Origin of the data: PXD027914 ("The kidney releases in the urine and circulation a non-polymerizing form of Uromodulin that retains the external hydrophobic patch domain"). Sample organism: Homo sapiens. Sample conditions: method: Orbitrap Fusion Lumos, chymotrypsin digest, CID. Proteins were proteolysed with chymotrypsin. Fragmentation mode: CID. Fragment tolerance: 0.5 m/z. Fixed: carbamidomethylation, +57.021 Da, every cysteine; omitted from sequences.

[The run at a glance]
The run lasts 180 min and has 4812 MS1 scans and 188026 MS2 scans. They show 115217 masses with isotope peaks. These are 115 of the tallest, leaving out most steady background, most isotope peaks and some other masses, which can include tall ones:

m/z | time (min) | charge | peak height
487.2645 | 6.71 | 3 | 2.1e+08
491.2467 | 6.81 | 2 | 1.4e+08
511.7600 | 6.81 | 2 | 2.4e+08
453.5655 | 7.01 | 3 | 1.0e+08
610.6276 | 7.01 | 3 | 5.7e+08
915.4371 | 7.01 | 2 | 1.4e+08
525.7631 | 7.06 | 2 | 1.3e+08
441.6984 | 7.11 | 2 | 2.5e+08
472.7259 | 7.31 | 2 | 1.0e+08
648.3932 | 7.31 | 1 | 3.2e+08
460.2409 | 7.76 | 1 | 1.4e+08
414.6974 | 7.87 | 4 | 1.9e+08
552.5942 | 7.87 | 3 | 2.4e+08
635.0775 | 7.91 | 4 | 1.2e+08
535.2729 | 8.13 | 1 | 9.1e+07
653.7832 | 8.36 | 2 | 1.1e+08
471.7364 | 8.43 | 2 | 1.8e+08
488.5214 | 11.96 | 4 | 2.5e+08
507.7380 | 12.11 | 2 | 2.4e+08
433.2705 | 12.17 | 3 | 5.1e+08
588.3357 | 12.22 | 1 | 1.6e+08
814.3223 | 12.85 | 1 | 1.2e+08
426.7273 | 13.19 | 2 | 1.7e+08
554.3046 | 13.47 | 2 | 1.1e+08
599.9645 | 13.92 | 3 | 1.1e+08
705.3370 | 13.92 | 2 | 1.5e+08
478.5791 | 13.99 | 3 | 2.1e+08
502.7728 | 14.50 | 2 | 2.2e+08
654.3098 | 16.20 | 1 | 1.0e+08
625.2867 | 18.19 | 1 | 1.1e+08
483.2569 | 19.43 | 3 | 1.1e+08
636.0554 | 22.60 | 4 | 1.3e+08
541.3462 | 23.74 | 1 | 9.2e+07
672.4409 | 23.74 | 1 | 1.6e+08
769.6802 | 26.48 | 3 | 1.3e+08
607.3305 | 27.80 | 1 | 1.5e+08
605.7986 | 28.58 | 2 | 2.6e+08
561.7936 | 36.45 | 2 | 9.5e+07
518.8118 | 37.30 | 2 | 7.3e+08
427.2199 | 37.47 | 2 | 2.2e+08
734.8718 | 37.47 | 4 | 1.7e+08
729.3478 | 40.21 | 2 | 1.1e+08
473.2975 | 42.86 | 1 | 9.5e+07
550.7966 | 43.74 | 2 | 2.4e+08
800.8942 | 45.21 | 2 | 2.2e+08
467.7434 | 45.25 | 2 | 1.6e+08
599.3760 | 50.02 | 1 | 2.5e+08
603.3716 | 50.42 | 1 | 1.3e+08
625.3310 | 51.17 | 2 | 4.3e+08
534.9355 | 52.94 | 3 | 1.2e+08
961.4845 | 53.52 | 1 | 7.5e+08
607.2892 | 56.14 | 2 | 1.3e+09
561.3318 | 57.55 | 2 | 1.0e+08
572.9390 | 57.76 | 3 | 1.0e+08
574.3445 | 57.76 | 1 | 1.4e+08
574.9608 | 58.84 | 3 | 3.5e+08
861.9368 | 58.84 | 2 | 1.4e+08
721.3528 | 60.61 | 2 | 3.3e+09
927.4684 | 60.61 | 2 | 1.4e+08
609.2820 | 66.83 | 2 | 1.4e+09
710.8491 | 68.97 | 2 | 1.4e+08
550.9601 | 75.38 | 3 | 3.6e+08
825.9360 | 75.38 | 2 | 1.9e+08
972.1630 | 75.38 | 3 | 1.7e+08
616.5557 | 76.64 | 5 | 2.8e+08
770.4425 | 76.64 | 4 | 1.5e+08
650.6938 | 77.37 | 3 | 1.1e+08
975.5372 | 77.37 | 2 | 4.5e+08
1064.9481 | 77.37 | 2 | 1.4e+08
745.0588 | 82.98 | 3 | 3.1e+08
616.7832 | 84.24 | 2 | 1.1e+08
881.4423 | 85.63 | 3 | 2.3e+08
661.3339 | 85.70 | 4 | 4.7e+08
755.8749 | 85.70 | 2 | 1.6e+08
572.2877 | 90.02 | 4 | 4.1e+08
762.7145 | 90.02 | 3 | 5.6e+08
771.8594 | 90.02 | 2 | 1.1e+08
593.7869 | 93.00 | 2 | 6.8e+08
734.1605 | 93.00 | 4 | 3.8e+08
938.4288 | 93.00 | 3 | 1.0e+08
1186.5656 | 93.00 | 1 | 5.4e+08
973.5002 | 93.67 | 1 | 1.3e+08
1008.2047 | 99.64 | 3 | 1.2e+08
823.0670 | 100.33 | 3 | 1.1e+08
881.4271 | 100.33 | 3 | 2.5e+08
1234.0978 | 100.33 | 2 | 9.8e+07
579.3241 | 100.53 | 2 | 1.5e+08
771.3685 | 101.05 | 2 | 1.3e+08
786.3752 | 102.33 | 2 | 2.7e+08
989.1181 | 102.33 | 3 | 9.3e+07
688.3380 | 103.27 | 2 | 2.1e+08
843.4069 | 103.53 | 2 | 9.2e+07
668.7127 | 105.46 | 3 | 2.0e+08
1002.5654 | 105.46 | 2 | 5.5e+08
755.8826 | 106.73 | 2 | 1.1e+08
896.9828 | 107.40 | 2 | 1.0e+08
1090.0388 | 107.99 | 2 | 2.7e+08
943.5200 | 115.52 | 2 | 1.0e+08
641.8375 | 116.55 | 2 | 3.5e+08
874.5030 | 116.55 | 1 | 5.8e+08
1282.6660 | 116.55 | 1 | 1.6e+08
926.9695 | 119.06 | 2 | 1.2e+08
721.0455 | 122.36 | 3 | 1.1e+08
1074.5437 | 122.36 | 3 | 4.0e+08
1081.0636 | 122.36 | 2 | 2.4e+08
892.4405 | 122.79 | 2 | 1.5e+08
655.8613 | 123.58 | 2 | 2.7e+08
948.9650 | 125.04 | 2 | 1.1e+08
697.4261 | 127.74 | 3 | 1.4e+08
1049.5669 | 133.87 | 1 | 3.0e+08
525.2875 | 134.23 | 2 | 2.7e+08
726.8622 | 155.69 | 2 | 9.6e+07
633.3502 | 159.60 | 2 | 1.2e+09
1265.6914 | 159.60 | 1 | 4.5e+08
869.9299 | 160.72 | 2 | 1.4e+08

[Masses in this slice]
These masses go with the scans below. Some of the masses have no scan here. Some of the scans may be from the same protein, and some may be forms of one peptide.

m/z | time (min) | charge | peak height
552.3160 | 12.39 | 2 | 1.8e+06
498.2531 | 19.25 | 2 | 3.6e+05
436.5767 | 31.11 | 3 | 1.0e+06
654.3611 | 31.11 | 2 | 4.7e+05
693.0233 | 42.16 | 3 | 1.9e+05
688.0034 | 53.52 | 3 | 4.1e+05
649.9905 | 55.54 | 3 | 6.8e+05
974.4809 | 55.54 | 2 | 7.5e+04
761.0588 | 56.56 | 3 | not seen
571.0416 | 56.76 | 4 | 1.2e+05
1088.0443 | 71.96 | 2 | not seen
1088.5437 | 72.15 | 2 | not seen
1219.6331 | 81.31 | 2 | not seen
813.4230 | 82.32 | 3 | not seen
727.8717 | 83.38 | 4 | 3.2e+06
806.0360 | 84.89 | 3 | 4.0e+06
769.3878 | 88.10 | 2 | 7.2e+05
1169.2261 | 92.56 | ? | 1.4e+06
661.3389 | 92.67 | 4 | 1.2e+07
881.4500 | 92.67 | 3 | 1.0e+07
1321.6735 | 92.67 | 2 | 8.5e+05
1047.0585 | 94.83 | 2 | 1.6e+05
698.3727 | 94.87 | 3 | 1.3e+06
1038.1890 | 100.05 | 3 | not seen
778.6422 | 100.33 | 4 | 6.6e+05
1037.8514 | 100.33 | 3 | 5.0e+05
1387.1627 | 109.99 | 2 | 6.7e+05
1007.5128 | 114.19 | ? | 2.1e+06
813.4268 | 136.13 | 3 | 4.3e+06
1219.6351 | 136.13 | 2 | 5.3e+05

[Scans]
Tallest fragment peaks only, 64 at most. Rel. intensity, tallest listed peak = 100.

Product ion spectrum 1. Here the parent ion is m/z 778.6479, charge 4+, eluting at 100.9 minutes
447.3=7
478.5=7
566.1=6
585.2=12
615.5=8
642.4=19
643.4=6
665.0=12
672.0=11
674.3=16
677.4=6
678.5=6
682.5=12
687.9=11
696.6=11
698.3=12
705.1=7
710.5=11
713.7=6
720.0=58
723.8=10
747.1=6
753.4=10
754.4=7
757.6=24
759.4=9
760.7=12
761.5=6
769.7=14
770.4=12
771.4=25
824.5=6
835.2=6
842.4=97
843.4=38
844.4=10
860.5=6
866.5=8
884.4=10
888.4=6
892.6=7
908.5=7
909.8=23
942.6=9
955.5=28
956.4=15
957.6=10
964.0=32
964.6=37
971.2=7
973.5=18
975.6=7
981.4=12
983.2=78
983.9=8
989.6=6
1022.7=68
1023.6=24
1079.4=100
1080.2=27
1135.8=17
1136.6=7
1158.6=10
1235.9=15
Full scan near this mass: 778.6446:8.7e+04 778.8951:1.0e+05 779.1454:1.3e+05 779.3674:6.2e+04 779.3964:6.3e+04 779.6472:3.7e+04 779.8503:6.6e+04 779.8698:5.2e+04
Fragment annotation: 1079.4 is b20++, 842.4 is y7, 983.2 is b27+++, 1022.7 is b19++, 720.0 is b20+++, 843.4 is y7 M+1, 964.0 is b26+++, 955.5 is y8, 771.4 is y6, 757.6 is b21+++, 909.8 is b25+++, 642.4 is y5, 973.5 is a10, 1135.8 is b21++, 1235.9 is b23++, 956.4 is y8 M+1, 665.0 is b13++, 981.4 is y26+++, 672.0 is y11++, 753.4 is y6-H2O, 615.5 is b12++, 892.6 is y15++, 478.5 is y8++, 566.1 is b11++, 835.2 is y14++, 643.4 is y5 M+1, 747.1 is y19+++
Peptide: AVAATDCIAKEVVDPTKCNLLAEKQYGF [90%]

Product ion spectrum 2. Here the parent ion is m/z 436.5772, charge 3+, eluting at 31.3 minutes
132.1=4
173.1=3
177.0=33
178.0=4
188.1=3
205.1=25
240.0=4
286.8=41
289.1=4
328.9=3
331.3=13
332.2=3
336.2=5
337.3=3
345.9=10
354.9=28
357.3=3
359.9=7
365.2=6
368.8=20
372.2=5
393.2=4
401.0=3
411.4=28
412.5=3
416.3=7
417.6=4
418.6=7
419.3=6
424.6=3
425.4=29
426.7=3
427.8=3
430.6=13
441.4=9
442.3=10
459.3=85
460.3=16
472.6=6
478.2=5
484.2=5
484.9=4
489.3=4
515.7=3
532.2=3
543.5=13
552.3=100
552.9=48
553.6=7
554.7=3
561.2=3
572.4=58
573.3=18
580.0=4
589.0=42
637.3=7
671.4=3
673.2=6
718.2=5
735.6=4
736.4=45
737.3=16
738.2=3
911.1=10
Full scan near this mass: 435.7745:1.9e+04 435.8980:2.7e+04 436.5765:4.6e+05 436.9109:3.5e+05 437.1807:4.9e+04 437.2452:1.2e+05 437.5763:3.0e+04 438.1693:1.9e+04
Fragment annotation: 552.3 is y10++, 459.3 is y4, 572.4 is y5, 736.4 is b7, 589.0 is b11++, 286.8 is y5++, 177.0 is a2, 425.4 is b8++, 205.1 is b2, 368.8 is b7++ or y10+++, 573.3 is y5 M+1, 737.3 is b7 M+1, 460.3 is y4 M+1, 430.6 is prec-H2O+++, 543.5 is y10-H2O++, 331.3 is y3, 442.3 is y4-NH3, 441.4 is y4-H2O, 637.3 is b6, 472.6 is y9++, 365.2 is b3, 336.2 is y6++, 489.3 is b9++, 132.1 is y1, 671.4 is y6, 532.2 is b5-H2O
Peptide: GFCKGSVIQKAL [99%]

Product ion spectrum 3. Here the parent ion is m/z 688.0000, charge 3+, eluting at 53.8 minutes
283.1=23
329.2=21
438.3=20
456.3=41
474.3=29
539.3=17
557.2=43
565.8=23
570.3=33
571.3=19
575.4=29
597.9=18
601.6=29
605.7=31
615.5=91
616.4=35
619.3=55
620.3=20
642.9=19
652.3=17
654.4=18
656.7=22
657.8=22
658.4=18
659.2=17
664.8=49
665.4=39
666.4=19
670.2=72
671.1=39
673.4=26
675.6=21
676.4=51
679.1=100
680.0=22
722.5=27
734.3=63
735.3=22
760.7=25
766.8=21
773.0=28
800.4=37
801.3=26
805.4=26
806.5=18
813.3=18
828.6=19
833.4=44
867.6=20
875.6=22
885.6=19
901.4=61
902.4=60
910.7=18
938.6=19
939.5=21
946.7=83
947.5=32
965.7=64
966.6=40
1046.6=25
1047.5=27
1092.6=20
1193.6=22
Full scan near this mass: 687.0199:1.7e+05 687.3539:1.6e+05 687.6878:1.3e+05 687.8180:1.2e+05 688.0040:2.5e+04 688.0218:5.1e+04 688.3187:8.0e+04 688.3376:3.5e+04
Fragment annotation: 615.5 is b12++, 946.7 is y17++, 965.7 is b18++, 734.3 is y6, 619.3 is y5, 664.8 is b13++ or y18+++, 833.4 is y7, 722.5 is b14++, 565.8 is b11++, 875.6 is y15++, 735.3 is y6 M+1, 620.3 is y5 M+1, 885.6 is b17++
Peptide: AVAATDCIAKEVVDPTKCN [90%]

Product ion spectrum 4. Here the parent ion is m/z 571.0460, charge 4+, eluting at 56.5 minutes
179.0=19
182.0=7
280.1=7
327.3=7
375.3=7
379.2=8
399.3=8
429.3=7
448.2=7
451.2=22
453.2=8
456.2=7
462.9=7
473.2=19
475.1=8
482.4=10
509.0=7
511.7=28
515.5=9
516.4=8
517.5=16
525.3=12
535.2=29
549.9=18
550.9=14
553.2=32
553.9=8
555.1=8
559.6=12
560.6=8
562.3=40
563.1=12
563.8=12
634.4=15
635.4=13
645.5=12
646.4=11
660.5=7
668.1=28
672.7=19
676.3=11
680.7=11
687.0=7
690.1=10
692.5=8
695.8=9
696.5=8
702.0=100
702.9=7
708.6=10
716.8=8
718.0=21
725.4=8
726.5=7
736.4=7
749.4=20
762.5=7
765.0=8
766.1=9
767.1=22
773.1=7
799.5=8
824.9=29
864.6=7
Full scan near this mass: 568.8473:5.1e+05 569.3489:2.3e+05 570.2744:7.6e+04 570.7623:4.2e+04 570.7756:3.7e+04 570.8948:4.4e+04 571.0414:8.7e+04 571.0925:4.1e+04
Fragment annotation: 702.0 is b20+++, 553.2 is y10++ or b10++, 824.9 is b16++, 535.2 is y4, 767.1 is b15++, 749.4 is y6, 179.0 is y1, 634.4 is y5, 645.5 is b12++, 716.8 is y13++, 379.2 is y3, 736.4 is b7, 375.3 is y6++, 280.1 is y2
Peptide: GFCKGSVIQKALGGEDVRVTC [90%]

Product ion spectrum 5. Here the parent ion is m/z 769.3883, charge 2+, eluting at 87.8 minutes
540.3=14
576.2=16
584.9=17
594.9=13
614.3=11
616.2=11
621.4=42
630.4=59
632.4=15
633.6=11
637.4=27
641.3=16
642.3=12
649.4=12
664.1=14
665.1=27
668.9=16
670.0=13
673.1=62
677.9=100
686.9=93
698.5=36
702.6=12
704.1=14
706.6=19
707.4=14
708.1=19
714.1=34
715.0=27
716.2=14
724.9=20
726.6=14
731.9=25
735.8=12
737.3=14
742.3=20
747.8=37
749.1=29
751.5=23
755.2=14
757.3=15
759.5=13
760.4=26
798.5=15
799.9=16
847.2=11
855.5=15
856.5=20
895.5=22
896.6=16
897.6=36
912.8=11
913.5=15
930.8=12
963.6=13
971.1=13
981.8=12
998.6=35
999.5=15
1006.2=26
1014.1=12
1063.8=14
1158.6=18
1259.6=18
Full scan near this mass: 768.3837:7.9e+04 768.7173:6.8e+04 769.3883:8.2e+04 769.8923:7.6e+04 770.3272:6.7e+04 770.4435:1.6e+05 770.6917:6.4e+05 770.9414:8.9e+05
Fragment annotation: 686.9 is b13++, 630.4 is b12++, 897.6 is b9, 998.6 is b10, 760.4 is prec-H2O++, 1259.6 is b12, 1158.6 is b11, 641.3 is y5, 798.5 is b8, 999.5 is b10 M+1, 540.3 is y4
Peptide: ALGGEDVRVTCTLF [99%]

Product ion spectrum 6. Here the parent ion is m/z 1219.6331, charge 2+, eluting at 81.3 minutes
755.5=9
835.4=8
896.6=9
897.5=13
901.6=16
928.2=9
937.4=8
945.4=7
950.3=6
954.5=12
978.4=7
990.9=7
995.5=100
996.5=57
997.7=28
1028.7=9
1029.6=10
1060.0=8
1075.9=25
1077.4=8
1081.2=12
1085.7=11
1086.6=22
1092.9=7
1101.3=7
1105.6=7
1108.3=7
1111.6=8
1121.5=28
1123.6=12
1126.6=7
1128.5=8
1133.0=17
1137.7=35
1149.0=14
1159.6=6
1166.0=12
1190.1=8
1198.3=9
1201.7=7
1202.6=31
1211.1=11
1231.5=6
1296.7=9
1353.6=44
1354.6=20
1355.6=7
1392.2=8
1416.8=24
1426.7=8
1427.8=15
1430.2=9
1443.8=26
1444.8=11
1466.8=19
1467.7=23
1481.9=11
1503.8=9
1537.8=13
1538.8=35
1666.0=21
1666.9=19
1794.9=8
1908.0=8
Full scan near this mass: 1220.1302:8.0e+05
Fragment annotation: 995.5 is y8, 996.5 is y8 M+1, 1353.6 is y12, 1443.8 is b14, 1075.9 is y20++, 1666.0 is y15, 1354.6 is y12 M+1, 1666.9 is y15 M+1, 1466.8 is y13, 901.6 is b8, 1537.8 is y14, 897.5 is y16++, 954.5 is b9-H2O, 1444.8 is b14 M+1, 1085.7 is b10, 896.6 is y7, 1296.7 is y11, 755.5 is b7-H2O, 1426.7 is b14-NH3
Peptide: CKGSVIQKALGGEDVRVTCTLF [99%]

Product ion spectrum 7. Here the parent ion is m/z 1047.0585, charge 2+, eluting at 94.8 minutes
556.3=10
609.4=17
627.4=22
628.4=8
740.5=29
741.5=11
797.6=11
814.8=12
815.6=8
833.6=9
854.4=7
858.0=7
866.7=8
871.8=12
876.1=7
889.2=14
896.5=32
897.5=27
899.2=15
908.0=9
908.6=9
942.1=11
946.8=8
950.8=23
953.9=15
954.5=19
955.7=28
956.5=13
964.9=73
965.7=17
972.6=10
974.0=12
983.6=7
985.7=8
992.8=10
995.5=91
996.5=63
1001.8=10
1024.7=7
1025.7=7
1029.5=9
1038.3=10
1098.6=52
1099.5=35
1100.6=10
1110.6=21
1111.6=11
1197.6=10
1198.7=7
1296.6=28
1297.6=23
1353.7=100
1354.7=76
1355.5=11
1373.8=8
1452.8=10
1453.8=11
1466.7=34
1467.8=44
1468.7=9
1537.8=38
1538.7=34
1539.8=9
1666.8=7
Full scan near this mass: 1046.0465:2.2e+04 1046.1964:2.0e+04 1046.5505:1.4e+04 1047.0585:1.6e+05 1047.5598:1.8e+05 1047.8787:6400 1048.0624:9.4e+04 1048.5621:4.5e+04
Against scan 6, the neutral mass is about 345.15 Da lighter. Shared peaks include that scan's y7, y8, y11, y12, y13 and y14. Moved by the same mass: scan 6's b8 to 556.3 (b5 here), b10 to 740.5 (b7 here), b14 to 1098.6 (b11 here).
Fragment annotation: 1353.7 is y12, 995.5 is y8, 1354.7 is y12 M+1, 964.9 is b18++, 996.5 is y8 M+1, 1098.6 is b11, 1537.8 is y14, 1099.5 is b11 M+1, 1466.7 is y13, 1538.7 is y14 M+1, 896.5 is y7, 740.5 is b7, 1296.6 is y11, 1297.6 is y11 M+1, 627.4 is b6, 1110.6 is y9, 609.4 is b6-H2O, 797.6 is b8, 741.5 is b7 M+1, 1111.6 is y9 M+1, 1453.8 is b14 M+1, 1197.6 is b12, 1452.8 is b14, 1038.3 is prec-H2O++, 556.3 is b5, 833.6 is y15++, 908.0 is b17++, 628.4 is b6 M+1, 854.4 is b9, 1198.7 is b12 M+1, 983.6 is b10
Peptide: SVIQKALGGEDVRVTCTLF [99%]

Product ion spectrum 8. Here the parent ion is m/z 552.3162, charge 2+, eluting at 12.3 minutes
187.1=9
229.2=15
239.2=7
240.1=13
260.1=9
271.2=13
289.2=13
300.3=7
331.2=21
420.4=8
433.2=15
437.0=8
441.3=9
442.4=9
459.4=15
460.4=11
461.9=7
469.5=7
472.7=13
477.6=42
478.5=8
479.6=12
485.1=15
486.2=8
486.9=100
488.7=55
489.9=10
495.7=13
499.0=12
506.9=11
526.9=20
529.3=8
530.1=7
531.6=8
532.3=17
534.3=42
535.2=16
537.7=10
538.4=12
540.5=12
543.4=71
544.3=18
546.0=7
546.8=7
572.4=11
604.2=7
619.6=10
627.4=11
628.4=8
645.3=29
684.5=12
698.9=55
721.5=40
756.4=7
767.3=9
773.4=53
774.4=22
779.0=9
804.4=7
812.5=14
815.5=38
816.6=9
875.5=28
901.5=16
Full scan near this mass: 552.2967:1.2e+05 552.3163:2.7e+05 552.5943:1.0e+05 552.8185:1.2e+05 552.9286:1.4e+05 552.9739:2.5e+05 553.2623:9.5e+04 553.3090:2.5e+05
Relative to scan 2, the neutral mass is about 204.09 Da lighter. The peaks in common include that scan's y3, y4 and y5. Moved by the same mass, divided by the ion's charge: that scan's b6 to 433.2 (b4 here), b7 to 532.3 (b5 here), b11++ to 486.9 (b9++ here).
Fragment annotation: 486.9 is b9++, 543.4 is prec-H2O++, 773.4 is b7, 815.5 is y8, 645.3 is b6, 774.4 is b7 M+1, 331.2 is y3, 532.3 is b5, 901.5 is b8, 433.2 is b4, 459.4 is y4, 289.2 is b2, 271.2 is b2-H2O, 627.4 is b6-H2O, 572.4 is y5, 816.6 is y8 M+1, 441.3 is y4-H2O, 756.4 is b7-NH3
Peptide: CKGSVIQKAL [99%]

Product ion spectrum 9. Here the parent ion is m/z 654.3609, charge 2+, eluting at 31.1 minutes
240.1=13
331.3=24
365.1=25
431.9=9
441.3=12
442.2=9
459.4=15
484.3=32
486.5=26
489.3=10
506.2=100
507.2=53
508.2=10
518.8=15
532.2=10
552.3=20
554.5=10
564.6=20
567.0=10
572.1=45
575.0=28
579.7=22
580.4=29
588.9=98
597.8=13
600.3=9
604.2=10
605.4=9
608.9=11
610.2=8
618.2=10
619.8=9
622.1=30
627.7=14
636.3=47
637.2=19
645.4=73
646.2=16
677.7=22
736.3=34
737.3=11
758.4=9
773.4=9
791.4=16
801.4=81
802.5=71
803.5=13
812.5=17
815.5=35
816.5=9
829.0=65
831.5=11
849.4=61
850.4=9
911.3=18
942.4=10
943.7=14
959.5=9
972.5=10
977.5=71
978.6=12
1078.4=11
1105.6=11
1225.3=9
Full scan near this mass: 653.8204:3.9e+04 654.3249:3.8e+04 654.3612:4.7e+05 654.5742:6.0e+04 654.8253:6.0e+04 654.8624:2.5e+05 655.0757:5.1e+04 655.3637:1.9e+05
The same neutral mass as scan 2, in a different charge state and at about the same time. The peaks in common include scan 2's b3, b7, b11++, y3 and y4.
Fragment annotation: 588.9 is b11++, 645.4 is prec-H2O++, 977.5 is b9, 849.4 is b8, 815.5 is y8, 736.3 is b7, 365.1 is b3, 331.3 is y3, 459.4 is y4, 943.7 is y9, 978.6 is b9 M+1, 441.3 is y4-H2O, 1105.6 is b10, 737.3 is b7 M+1, 532.2 is b5-H2O, 959.5 is b9-H2O, 816.5 is y8 M+1, 850.4 is b8 M+1, 758.4 is y7
Peptide: GFCKGSVIQKAL [99%]

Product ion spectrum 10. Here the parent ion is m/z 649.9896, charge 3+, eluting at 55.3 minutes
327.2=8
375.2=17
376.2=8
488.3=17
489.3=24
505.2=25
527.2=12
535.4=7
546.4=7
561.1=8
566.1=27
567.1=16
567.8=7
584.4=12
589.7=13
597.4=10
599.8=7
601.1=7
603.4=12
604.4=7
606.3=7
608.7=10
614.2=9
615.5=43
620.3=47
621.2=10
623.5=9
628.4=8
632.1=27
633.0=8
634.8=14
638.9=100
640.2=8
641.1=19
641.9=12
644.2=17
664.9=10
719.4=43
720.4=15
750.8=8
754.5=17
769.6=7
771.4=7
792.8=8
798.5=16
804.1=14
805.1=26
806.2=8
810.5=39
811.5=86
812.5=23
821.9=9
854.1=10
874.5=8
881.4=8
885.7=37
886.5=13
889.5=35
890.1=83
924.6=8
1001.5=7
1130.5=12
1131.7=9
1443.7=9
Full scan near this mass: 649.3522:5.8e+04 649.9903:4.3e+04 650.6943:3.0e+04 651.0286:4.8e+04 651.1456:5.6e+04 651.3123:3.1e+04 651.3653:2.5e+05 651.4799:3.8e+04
Relative to scan 3, this peptide measures about 114.03 Da lighter. The peaks in common include that scan's b11++, b12++ and b17++. Shifted by that mass, divided by the ion's charge: scan 3's y5 to 505.2 (y4 here), y6 to 620.3 (y5 here), y7 to 719.4 (y6 here), y17++ to 889.5 (y16++ here).
Fragment annotation: 620.3 is y5, 615.5 is b12++, 719.4 is y6, 885.7 is b17++, 889.5 is y16++, 566.1 is b11++, 505.2 is y4, 488.3 is y4-NH3, 644.2 is prec-H2O+++, 720.4 is y6 M+1, 1130.5 is b11, 664.9 is b13++, 854.1 is y15++, 621.2 is y5 M+1, 1443.7 is b14, 1131.7 is b11 M+1, 771.4 is b15++, 606.3 is b12-H2O++, 1001.5 is b10
Peptide: AVAATDCIAKEVVDPTKC [99%]

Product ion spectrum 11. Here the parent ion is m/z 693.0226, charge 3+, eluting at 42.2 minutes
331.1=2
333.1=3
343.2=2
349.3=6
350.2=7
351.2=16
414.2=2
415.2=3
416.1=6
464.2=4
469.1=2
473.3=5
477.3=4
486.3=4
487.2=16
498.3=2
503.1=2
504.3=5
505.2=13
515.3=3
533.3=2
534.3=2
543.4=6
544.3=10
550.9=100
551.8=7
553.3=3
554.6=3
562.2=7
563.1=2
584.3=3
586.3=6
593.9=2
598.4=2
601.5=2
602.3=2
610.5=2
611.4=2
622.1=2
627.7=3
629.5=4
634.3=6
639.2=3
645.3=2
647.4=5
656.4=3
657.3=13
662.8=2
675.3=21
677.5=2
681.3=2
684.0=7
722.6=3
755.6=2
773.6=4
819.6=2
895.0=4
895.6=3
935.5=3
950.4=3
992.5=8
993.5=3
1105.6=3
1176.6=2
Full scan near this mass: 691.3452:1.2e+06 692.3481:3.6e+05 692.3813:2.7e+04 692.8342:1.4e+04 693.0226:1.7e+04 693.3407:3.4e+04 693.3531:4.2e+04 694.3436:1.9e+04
Against scan 6, this peptide measures about 361.21 Da lighter. Shifted by that mass: that scan's y8 to 634.3 (y5 here), y11 to 935.5 (y8 here), y12 to 992.5 (y9 here), y13 to 1105.6 (y10 here), y14 to 1176.6 (y11 here).
Fragment annotation: 487.2 is b9++, 544.3 is y10-H2O++, 992.5 is y9, 634.3 is y5, 895.0 is y17++, 415.2 is b4-H2O, 993.5 is y9 M+1, 935.5 is y8, 722.6 is b14++, 1105.6 is y10, 553.3 is y10++, 1176.6 is y11
Peptide: CKGSVIQKALGGEDVRVTC [99%]

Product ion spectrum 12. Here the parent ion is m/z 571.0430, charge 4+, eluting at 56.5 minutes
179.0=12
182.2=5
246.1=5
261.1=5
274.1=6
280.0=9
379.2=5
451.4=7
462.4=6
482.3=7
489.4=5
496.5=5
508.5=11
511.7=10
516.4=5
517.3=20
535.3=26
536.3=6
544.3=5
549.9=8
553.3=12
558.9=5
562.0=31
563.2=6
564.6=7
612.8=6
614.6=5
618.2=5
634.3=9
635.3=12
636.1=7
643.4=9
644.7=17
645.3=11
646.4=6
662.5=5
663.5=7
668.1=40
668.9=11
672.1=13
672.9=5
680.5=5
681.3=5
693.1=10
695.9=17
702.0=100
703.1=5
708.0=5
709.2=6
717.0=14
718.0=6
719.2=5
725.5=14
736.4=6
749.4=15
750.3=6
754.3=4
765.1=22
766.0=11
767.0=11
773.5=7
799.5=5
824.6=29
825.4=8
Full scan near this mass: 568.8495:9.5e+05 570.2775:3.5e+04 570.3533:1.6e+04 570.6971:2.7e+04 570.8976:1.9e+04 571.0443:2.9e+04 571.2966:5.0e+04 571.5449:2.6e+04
The same precursor as scan 4 and at about the same time. The peaks in common include that scan's b20+++, y1, y2, y3, y4, y5, y6 and y13++.
Fragment annotation: 702.0 is b20+++, 668.1 is b19+++, 824.6 is b16++, 535.3 is y4, 517.3 is y4-H2O, 749.4 is y6, 717.0 is y13++, 553.3 is y10++ or b10++, 179.0 is y1, 635.3 is b18+++, 767.0 is b15++, 645.3 is b12++, 511.7 is b15+++, 280.0 is y2, 634.3 is y5, 773.5 is y14++, 536.3 is y4 M+1, 750.3 is y6 M+1, 736.4 is b7, 379.2 is y3
Peptide: GFCKGSVIQKALGGEDVRVTC [99%]

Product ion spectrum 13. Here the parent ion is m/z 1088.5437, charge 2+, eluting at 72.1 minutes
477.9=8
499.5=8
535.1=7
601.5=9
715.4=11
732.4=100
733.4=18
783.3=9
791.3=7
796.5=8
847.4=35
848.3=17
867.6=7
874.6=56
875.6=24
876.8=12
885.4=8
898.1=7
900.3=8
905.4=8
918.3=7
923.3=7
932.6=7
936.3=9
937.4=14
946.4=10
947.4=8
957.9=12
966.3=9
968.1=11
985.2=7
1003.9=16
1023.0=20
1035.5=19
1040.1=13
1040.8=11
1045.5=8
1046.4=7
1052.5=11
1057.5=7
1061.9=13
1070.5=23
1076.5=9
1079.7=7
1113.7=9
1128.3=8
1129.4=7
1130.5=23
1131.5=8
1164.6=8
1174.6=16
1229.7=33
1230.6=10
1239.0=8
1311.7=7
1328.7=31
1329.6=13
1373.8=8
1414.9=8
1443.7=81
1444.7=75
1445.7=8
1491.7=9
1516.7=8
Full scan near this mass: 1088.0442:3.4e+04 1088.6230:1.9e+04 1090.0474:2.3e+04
Fragment annotation: 732.4 is y6, 1443.7 is b14, 1444.7 is b14 M+1, 847.4 is y7, 1229.7 is b12, 1328.7 is b13, 1130.5 is b11, 733.4 is y6 M+1, 848.3 is y7 M+1, 1174.6 is y10, 1329.6 is b13 M+1, 715.4 is y6-NH3, 1052.5 is y19++, 946.4 is y8, 1230.6 is b12 M+1, 1131.5 is b11 M+1, 1373.8 is y12, 1045.5 is y9, 1311.7 is b13-NH3
Peptide: AVAATDCIAKEVVDPTKCNL picked at isotope +1 [90%]

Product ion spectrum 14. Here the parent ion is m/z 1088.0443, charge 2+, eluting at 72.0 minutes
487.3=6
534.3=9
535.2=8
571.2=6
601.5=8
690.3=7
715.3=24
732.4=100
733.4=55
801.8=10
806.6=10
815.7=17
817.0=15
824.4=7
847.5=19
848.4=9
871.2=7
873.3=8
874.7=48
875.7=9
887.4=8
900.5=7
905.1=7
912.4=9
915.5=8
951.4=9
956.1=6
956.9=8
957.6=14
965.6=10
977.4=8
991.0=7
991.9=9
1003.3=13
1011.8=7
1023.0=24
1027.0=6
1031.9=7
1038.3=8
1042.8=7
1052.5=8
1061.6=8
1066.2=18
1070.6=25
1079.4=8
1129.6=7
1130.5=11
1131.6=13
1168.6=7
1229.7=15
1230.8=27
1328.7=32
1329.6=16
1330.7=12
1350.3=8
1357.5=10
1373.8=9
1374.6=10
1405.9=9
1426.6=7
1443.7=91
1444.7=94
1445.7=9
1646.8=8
Relative to scan 3, the neutral mass is about 113.10 Da heavier. The peaks in common include that scan's b18++. Moved by the same mass, divided by the ion's charge: scan 3's y5 to 732.4 (y6 here), y6 to 847.5 (y7 here), y17++ to 1003.3 (y18++ here).
Fragment annotation: 732.4 is y6, 1444.7 is b14 M+1, 1443.7 is b14, 733.4 is y6 M+1, 1328.7 is b13, 847.5 is y7, 1329.6 is b13 M+1, 1229.7 is b12, 1003.3 is y18++, 1130.5 is b11, 965.6 is b18++, 534.3 is y4, 1373.8 is y12, 848.4 is y7 M+1, 1079.4 is prec-H2O++, 873.3 is b9, 1646.8 is y14, 1052.5 is y19++, 1426.6 is b14-NH3, 824.4 is y14++
Peptide: AVAATDCIAKEVVDPTKCNL [99%]

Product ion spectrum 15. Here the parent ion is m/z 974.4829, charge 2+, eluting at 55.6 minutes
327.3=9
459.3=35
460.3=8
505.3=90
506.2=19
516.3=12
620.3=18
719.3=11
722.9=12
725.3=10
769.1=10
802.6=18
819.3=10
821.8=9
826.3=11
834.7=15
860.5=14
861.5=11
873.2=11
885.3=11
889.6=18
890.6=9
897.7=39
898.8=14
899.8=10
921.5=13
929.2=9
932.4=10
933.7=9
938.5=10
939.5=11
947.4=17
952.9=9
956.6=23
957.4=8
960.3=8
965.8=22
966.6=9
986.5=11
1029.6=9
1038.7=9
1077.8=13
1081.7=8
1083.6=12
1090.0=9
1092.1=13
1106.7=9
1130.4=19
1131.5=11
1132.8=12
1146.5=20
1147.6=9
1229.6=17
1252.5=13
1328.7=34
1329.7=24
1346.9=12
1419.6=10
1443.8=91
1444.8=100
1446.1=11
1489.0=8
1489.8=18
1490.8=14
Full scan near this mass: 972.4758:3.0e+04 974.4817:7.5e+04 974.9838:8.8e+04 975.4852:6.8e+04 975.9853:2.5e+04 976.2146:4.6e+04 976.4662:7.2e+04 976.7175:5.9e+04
Same neutral mass as scan 10, in a different charge state and at about the same time. The peaks in common include that scan's b11, b14, y4, y5, y6 and y16++.
Fragment annotation: 1444.8 is b14 M+1, 1443.8 is b14, 505.3 is y4, 1328.7 is b13, 1329.7 is b13 M+1, 965.8 is prec-H2O++, 1146.5 is y10, 506.2 is y4 M+1, 1130.4 is b11, 889.6 is y16++, 620.3 is y5, 1229.6 is b12, 947.4 is y8, 1131.5 is b11 M+1, 719.3 is y6, 1419.6 is y12, 1147.6 is y10 M+1
Peptide: AVAATDCIAKEVVDPTKC [99%]

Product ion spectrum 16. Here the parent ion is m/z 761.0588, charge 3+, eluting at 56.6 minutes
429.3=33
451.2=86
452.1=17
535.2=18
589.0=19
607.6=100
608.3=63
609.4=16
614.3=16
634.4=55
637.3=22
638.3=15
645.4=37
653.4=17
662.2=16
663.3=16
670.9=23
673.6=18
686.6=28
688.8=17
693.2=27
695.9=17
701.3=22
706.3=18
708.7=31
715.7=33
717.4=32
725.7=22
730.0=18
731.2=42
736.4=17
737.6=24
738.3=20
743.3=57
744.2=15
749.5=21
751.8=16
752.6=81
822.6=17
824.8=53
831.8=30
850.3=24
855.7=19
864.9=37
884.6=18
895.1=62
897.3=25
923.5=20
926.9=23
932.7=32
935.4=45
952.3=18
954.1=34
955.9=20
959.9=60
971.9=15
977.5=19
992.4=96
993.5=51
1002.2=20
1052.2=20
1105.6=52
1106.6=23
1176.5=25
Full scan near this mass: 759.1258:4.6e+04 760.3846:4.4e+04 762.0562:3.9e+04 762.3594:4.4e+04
Same neutral mass as scan 4, at another charge and at about the same time. The peaks in common include scan 4's b7, b12++, b16++, y4, y5 and y6.
Fragment annotation: 992.4 is y9, 895.1 is y17++, 634.4 is y5, 824.8 is b16++, 1105.6 is b10 or y10, 993.5 is y9 M+1, 935.4 is y8, 645.4 is b12++, 1176.5 is y11 or b11, 637.3 is b6, 749.5 is y6, 1052.2 is b20++, 977.5 is b9, 589.0 is b11++ or y11++, 952.3 is b18++, 535.2 is y4, 736.4 is b7
Peptide: GFCKGSVIQKALGGEDVRVTC [90%]

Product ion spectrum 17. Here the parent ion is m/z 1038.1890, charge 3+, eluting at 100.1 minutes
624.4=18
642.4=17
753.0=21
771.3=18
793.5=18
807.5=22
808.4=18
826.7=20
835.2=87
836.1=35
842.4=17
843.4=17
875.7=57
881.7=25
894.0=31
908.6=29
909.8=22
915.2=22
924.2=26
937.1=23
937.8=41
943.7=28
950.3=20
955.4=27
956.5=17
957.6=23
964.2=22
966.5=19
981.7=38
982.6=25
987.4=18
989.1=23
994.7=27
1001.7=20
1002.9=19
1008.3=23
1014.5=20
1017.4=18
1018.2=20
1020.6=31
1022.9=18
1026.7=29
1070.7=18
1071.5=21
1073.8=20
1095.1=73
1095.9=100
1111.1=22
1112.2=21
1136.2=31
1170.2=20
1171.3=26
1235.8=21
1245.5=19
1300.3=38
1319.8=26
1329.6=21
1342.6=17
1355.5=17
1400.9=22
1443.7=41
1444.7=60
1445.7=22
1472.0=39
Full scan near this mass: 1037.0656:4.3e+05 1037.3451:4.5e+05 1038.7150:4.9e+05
Fragment annotation: 835.2 is y14++, 1443.7 is b14, 955.4 is y8, 1171.3 is b22++, 1235.8 is b23++, 1001.7 is b10, 624.4 is y5-H2O, 771.3 is y6, 1022.9 is b19++, 642.4 is y5, 842.4 is y7, 1342.6 is y11, 956.5 is y8 M+1
Peptide: AVAATDCIAKEVVDPTKCNLLAEKQYGF picked at isotope +1 [30%] or AVAATDCIAKEVVDPTKCN(+0.98)LLAEKQYGF [15%]
Deamidation and a 13C precursor both add about 1 Da.

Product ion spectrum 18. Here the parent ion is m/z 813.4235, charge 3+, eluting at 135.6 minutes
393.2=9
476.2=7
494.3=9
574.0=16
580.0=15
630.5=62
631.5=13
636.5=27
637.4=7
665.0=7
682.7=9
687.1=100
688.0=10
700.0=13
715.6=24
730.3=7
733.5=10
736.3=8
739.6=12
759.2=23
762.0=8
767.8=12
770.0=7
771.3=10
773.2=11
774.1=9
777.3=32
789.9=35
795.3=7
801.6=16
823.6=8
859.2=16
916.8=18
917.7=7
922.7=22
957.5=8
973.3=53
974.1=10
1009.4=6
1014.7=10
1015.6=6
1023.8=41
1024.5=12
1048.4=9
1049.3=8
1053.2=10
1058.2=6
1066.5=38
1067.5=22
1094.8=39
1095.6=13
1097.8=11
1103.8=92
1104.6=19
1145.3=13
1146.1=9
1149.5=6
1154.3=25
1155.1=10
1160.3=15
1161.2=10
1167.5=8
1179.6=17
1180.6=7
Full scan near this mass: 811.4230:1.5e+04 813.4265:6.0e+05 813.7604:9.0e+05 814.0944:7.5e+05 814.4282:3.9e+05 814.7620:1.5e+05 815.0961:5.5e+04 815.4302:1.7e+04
Fragment annotation: 1103.8 is b20++, 973.3 is b18++, 1023.8 is b19++, 1094.8 is b20-H2O++, 1066.5 is y20++, 636.5 is b12-H2O++, 1154.3 is b21++, 1014.7 is b19-H2O++, 494.3 is y4, 1048.4 is b9, 393.2 is y3, 736.3 is b20+++, 770.0 is b21+++, 665.0 is b13-H2O++, 1149.5 is y10
Peptide: FCKGSVIQKALGGEDVRVTCTL [85%]

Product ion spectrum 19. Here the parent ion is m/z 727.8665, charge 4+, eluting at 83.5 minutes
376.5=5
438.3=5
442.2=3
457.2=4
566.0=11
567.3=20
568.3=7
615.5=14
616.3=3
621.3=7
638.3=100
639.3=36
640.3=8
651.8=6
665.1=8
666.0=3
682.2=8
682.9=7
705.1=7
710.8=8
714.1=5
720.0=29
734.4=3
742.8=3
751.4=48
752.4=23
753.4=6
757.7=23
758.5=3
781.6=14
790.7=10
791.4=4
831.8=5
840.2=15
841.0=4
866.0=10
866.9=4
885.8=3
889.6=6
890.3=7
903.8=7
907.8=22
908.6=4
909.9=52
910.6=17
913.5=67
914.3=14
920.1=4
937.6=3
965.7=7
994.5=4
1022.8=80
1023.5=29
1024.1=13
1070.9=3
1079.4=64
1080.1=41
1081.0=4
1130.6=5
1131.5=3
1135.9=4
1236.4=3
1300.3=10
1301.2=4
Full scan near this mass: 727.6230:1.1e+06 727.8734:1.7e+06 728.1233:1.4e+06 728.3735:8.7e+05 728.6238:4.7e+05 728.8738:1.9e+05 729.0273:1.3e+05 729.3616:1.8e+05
Against scan 1, the neutral mass is about 203.13 Da lighter. The peaks in common include that scan's b11++, b12++, b13++, b19++, b20++, b20+++, b21+++ and b25+++. Moved by the same mass, divided by the ion's charge: scan 1's y15++ to 790.7 (y13++ here), y26+++ to 913.5 (y24+++ here).
Fragment annotation: 638.3 is y5, 1022.8 is b19++, 913.5 is y24+++, 1079.4 is b20++, 909.9 is b25+++, 751.4 is y6, 639.3 is y5 M+1, 720.0 is b20+++, 757.7 is b21+++, 752.4 is y6 M+1, 567.3 is y4, 840.2 is y14++, 615.5 is b12++, 781.6 is b22+++, 566.0 is b11++, 866.0 is y22+++, 1300.3 is b24++, 790.7 is y13++, 665.1 is b13++, 621.3 is y5-NH3, 568.3 is y4 M+1, 965.7 is b18++, 1130.6 is b11, 438.3 is y3, 1131.5 is b11 M+1, 734.4 is y6-NH3, 1236.4 is b23++
Peptide: AVAATDCIAKEVVDPTKCN(+0.98)LLAEKQY [50%]

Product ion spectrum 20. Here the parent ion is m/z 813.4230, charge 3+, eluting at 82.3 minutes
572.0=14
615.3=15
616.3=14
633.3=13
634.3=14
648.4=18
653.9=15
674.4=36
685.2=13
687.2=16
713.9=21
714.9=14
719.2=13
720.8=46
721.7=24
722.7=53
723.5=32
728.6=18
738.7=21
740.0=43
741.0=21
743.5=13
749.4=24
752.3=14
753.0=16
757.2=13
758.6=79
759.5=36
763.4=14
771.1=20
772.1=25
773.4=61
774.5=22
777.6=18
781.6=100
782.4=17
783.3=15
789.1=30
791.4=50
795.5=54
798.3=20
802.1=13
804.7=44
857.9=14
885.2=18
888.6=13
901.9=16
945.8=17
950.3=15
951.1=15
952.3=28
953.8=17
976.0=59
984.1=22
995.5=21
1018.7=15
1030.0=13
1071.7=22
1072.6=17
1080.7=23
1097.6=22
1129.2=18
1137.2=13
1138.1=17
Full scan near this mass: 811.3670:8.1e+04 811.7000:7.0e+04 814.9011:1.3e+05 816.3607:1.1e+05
Compared with scan 7, this peptide measures about 345.14 Da heavier. Shared peaks include that scan's y8. Moved by the same mass, divided by the ion's charge: that scan's b17++ to 1080.7 (b20++ here), b18++ to 1137.2 (b21++ here).
Fragment annotation: 758.6 is b21+++, 773.4 is b7, 722.7 is b14++, 720.8 is b20+++, 772.1 is b15++, 1080.7 is b20++, 774.5 is b7 M+1, 995.5 is y8, 950.3 is b18++, 572.0 is b11++, 1137.2 is b21++, 1030.0 is b19++
Peptide: CKGSVIQKALGGEDVRVTCTLF [99%]

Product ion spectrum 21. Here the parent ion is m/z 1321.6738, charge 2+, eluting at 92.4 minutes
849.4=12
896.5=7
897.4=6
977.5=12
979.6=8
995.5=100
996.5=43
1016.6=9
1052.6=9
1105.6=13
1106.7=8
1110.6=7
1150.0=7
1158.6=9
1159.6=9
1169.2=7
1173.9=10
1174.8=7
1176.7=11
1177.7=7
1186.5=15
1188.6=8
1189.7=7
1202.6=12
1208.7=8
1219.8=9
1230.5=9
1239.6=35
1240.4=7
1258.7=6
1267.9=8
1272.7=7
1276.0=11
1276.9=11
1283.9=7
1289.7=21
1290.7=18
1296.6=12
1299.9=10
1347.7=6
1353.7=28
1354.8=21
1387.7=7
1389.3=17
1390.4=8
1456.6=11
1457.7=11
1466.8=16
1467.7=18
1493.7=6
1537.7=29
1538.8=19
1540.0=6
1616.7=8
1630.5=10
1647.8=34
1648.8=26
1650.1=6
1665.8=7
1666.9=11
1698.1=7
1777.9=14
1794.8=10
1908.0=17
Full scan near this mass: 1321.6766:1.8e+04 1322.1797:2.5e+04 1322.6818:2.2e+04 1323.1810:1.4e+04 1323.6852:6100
Against scan 6, this peptide measures about 204.08 Da heavier. Shared peaks include scan 6's y7, y8, y11, y12, y13, y14 and y15. Shifted by that mass: that scan's b8 to 1105.6 (b10 here), b10 to 1289.7 (b12 here), b14 to 1647.8 (b16 here).
Fragment annotation: 995.5 is y8, 996.5 is y8 M+1, 1239.6 is y10, 1647.8 is b16, 1537.7 is y14, 1353.7 is y12, 1354.8 is y12 M+1, 1289.7 is b12, 1538.8 is y14 M+1, 1467.7 is y13 M+1, 1290.7 is b12 M+1, 1466.8 is y13, 1105.6 is b10, 977.5 is b9, 849.4 is b8, 1296.6 is y11, 1176.7 is b11, 1158.6 is b11-H2O, 1219.8 is y22++, 1106.7 is b10 M+1, 896.5 is y7, 1272.7 is b12-NH3, 1110.6 is y9, 1665.8 is y15, 1240.4 is y10 M+1, 1177.7 is b11 M+1
Peptide: GFCKGSVIQKALGGEDVRVTCTLF [90%]

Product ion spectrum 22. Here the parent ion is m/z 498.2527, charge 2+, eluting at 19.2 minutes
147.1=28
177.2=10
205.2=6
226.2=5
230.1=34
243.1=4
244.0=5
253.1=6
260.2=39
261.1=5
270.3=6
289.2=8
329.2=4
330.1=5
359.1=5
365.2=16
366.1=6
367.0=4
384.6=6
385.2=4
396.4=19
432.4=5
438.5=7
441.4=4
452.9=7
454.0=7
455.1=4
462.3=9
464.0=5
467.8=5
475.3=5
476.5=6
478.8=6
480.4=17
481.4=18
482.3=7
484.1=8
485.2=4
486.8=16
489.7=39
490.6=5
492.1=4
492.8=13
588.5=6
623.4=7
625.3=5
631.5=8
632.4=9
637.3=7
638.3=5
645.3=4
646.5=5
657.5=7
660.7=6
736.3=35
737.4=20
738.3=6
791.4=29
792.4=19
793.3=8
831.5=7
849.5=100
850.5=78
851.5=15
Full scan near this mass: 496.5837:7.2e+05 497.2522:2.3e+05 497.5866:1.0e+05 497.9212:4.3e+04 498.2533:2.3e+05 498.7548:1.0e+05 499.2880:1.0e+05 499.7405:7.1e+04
Relative to scan 9, the neutral mass is about 312.22 Da lighter. The peaks in common include scan 9's b3, b7 and b8. Shifted by that mass: scan 9's y4 to 147.1 (y1 here), y9 to 631.5 (y6 here).
Fragment annotation: 849.5 is b8, 260.2 is y2, 489.7 is prec-H2O++, 736.3 is b7, 791.4 is y7, 147.1 is y1, 737.4 is b7 M+1, 396.4 is y7++, 792.4 is y7 M+1, 365.2 is b3, 177.2 is a2, 631.5 is y6, 831.5 is b8-H2O, 637.3 is b6, 205.2 is b2, 475.3 is b4-H2O, 243.1 is y2-NH3
Peptide: GFCKGSVIQ [99%]

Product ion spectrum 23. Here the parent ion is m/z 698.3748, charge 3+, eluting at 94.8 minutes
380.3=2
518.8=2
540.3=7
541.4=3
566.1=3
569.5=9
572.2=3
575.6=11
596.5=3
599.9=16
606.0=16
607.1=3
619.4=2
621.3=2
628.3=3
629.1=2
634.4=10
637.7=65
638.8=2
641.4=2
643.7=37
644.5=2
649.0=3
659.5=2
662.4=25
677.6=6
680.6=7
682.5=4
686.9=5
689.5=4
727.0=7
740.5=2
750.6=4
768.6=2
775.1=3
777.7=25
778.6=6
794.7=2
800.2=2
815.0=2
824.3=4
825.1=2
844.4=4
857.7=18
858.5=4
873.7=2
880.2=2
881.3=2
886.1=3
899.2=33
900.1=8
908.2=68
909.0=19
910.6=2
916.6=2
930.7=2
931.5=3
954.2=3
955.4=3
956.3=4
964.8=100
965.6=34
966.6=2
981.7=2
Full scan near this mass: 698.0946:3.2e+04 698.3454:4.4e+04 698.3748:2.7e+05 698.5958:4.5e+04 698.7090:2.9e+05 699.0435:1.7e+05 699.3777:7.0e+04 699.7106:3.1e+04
Against scan 20, the neutral mass is about 345.14 Da lighter. Moved by the same mass, divided by the ion's charge: scan 20's b18++ to 777.7 (b15++ here), b19++ to 857.7 (b16++ here), b20++ to 908.2 (b17++ here), b20+++ to 606.0 (b17+++ here), b21++ to 964.8 (b18++ here).
Fragment annotation: 964.8 is b18++, 908.2 is b17++, 643.7 is b18+++, 899.2 is b17-H2O++, 777.7 is b15++, 857.7 is b16++, 606.0 is b17+++, 540.3 is y4, 727.0 is b14++, 954.2 is y17++, 541.4 is y4 M+1, 649.0 is y11++, 641.4 is y5
Peptide: SVIQKALGGEDVRVTCTLF [99%]

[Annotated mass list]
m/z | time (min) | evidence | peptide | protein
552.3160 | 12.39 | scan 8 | CKGSVIQKAL | AHSG of Bos taurus, a contaminant
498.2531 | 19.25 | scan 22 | GFCKGSVIQ | AHSG of Bos taurus, a contaminant
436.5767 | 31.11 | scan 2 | GFCKGSVIQKAL | AHSG of Bos taurus, a contaminant
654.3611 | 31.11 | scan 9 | GFCKGSVIQKAL | AHSG of Bos taurus, a contaminant
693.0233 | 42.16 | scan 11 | CKGSVIQKALGGEDVRVTC | AHSG of Bos taurus, a contaminant
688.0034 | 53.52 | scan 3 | AVAATDCIAKEVVDPTKCN | AHSG of Bos taurus, a contaminant
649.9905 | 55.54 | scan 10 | AVAATDCIAKEVVDPTKC | AHSG of Bos taurus, a contaminant
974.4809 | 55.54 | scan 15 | AVAATDCIAKEVVDPTKC | AHSG of Bos taurus, a contaminant
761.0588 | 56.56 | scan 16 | GFCKGSVIQKALGGEDVRVTC | AHSG of Bos taurus, a contaminant
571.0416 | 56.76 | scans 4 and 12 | GFCKGSVIQKALGGEDVRVTC | AHSG of Bos taurus, a contaminant
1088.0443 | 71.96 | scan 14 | AVAATDCIAKEVVDPTKCNL | AHSG of Bos taurus, a contaminant
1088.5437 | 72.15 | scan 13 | AVAATDCIAKEVVDPTKCNL picked at isotope +1 | AHSG of Bos taurus, a contaminant
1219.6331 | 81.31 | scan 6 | CKGSVIQKALGGEDVRVTCTLF | AHSG of Bos taurus, a contaminant
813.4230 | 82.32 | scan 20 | CKGSVIQKALGGEDVRVTCTLF | AHSG of Bos taurus, a contaminant
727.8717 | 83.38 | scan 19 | AVAATDCIAKEVVDPTKCN(+0.98)LLAEKQY (uncertain) | AHSG of Bos taurus, a contaminant, if the peptide is right
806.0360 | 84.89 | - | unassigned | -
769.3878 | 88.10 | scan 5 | ALGGEDVRVTCTLF | AHSG of Bos taurus, a contaminant
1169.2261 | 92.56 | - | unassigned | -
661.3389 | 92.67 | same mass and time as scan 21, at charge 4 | GFCKGSVIQKALGGEDVRVTCTLF | AHSG of Bos taurus, a contaminant
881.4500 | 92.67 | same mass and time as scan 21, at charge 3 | GFCKGSVIQKALGGEDVRVTCTLF | AHSG of Bos taurus, a contaminant
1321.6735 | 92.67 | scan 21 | GFCKGSVIQKALGGEDVRVTCTLF | AHSG of Bos taurus, a contaminant
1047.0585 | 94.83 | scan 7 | SVIQKALGGEDVRVTCTLF | AHSG of Bos taurus, a contaminant
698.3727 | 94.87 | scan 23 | SVIQKALGGEDVRVTCTLF | AHSG of Bos taurus, a contaminant
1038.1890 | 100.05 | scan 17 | AVAATDCIAKEVVDPTKCNLLAEKQYGF picked at isotope +1 (only a guess) | AHSG of Bos taurus, a contaminant, if the peptide is right
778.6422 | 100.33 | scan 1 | AVAATDCIAKEVVDPTKCNLLAEKQYGF | AHSG of Bos taurus, a contaminant
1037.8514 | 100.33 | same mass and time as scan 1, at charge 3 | AVAATDCIAKEVVDPTKCNLLAEKQYGF | AHSG of Bos taurus, a contaminant
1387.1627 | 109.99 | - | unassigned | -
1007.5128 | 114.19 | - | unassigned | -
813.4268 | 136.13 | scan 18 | FCKGSVIQKALGGEDVRVTCTL | AHSG of Bos taurus, a contaminant
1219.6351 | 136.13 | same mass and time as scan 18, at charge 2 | FCKGSVIQKALGGEDVRVTCTL | AHSG of Bos taurus, a contaminant

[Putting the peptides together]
- Scans 1, 2, 3, 4, 5, 6, 7, 8, 9, 10, 11, 12, 13, 14, 15, 16, 18, 20, 21, 22 and 23: 14 peptides of Alpha-2-HS-glycoprotein (AHSG, P12763, Bos taurus), a common contaminant. These scans cover residues 202-251 of its 359 residues. Scans 17 and 19 may belong here too.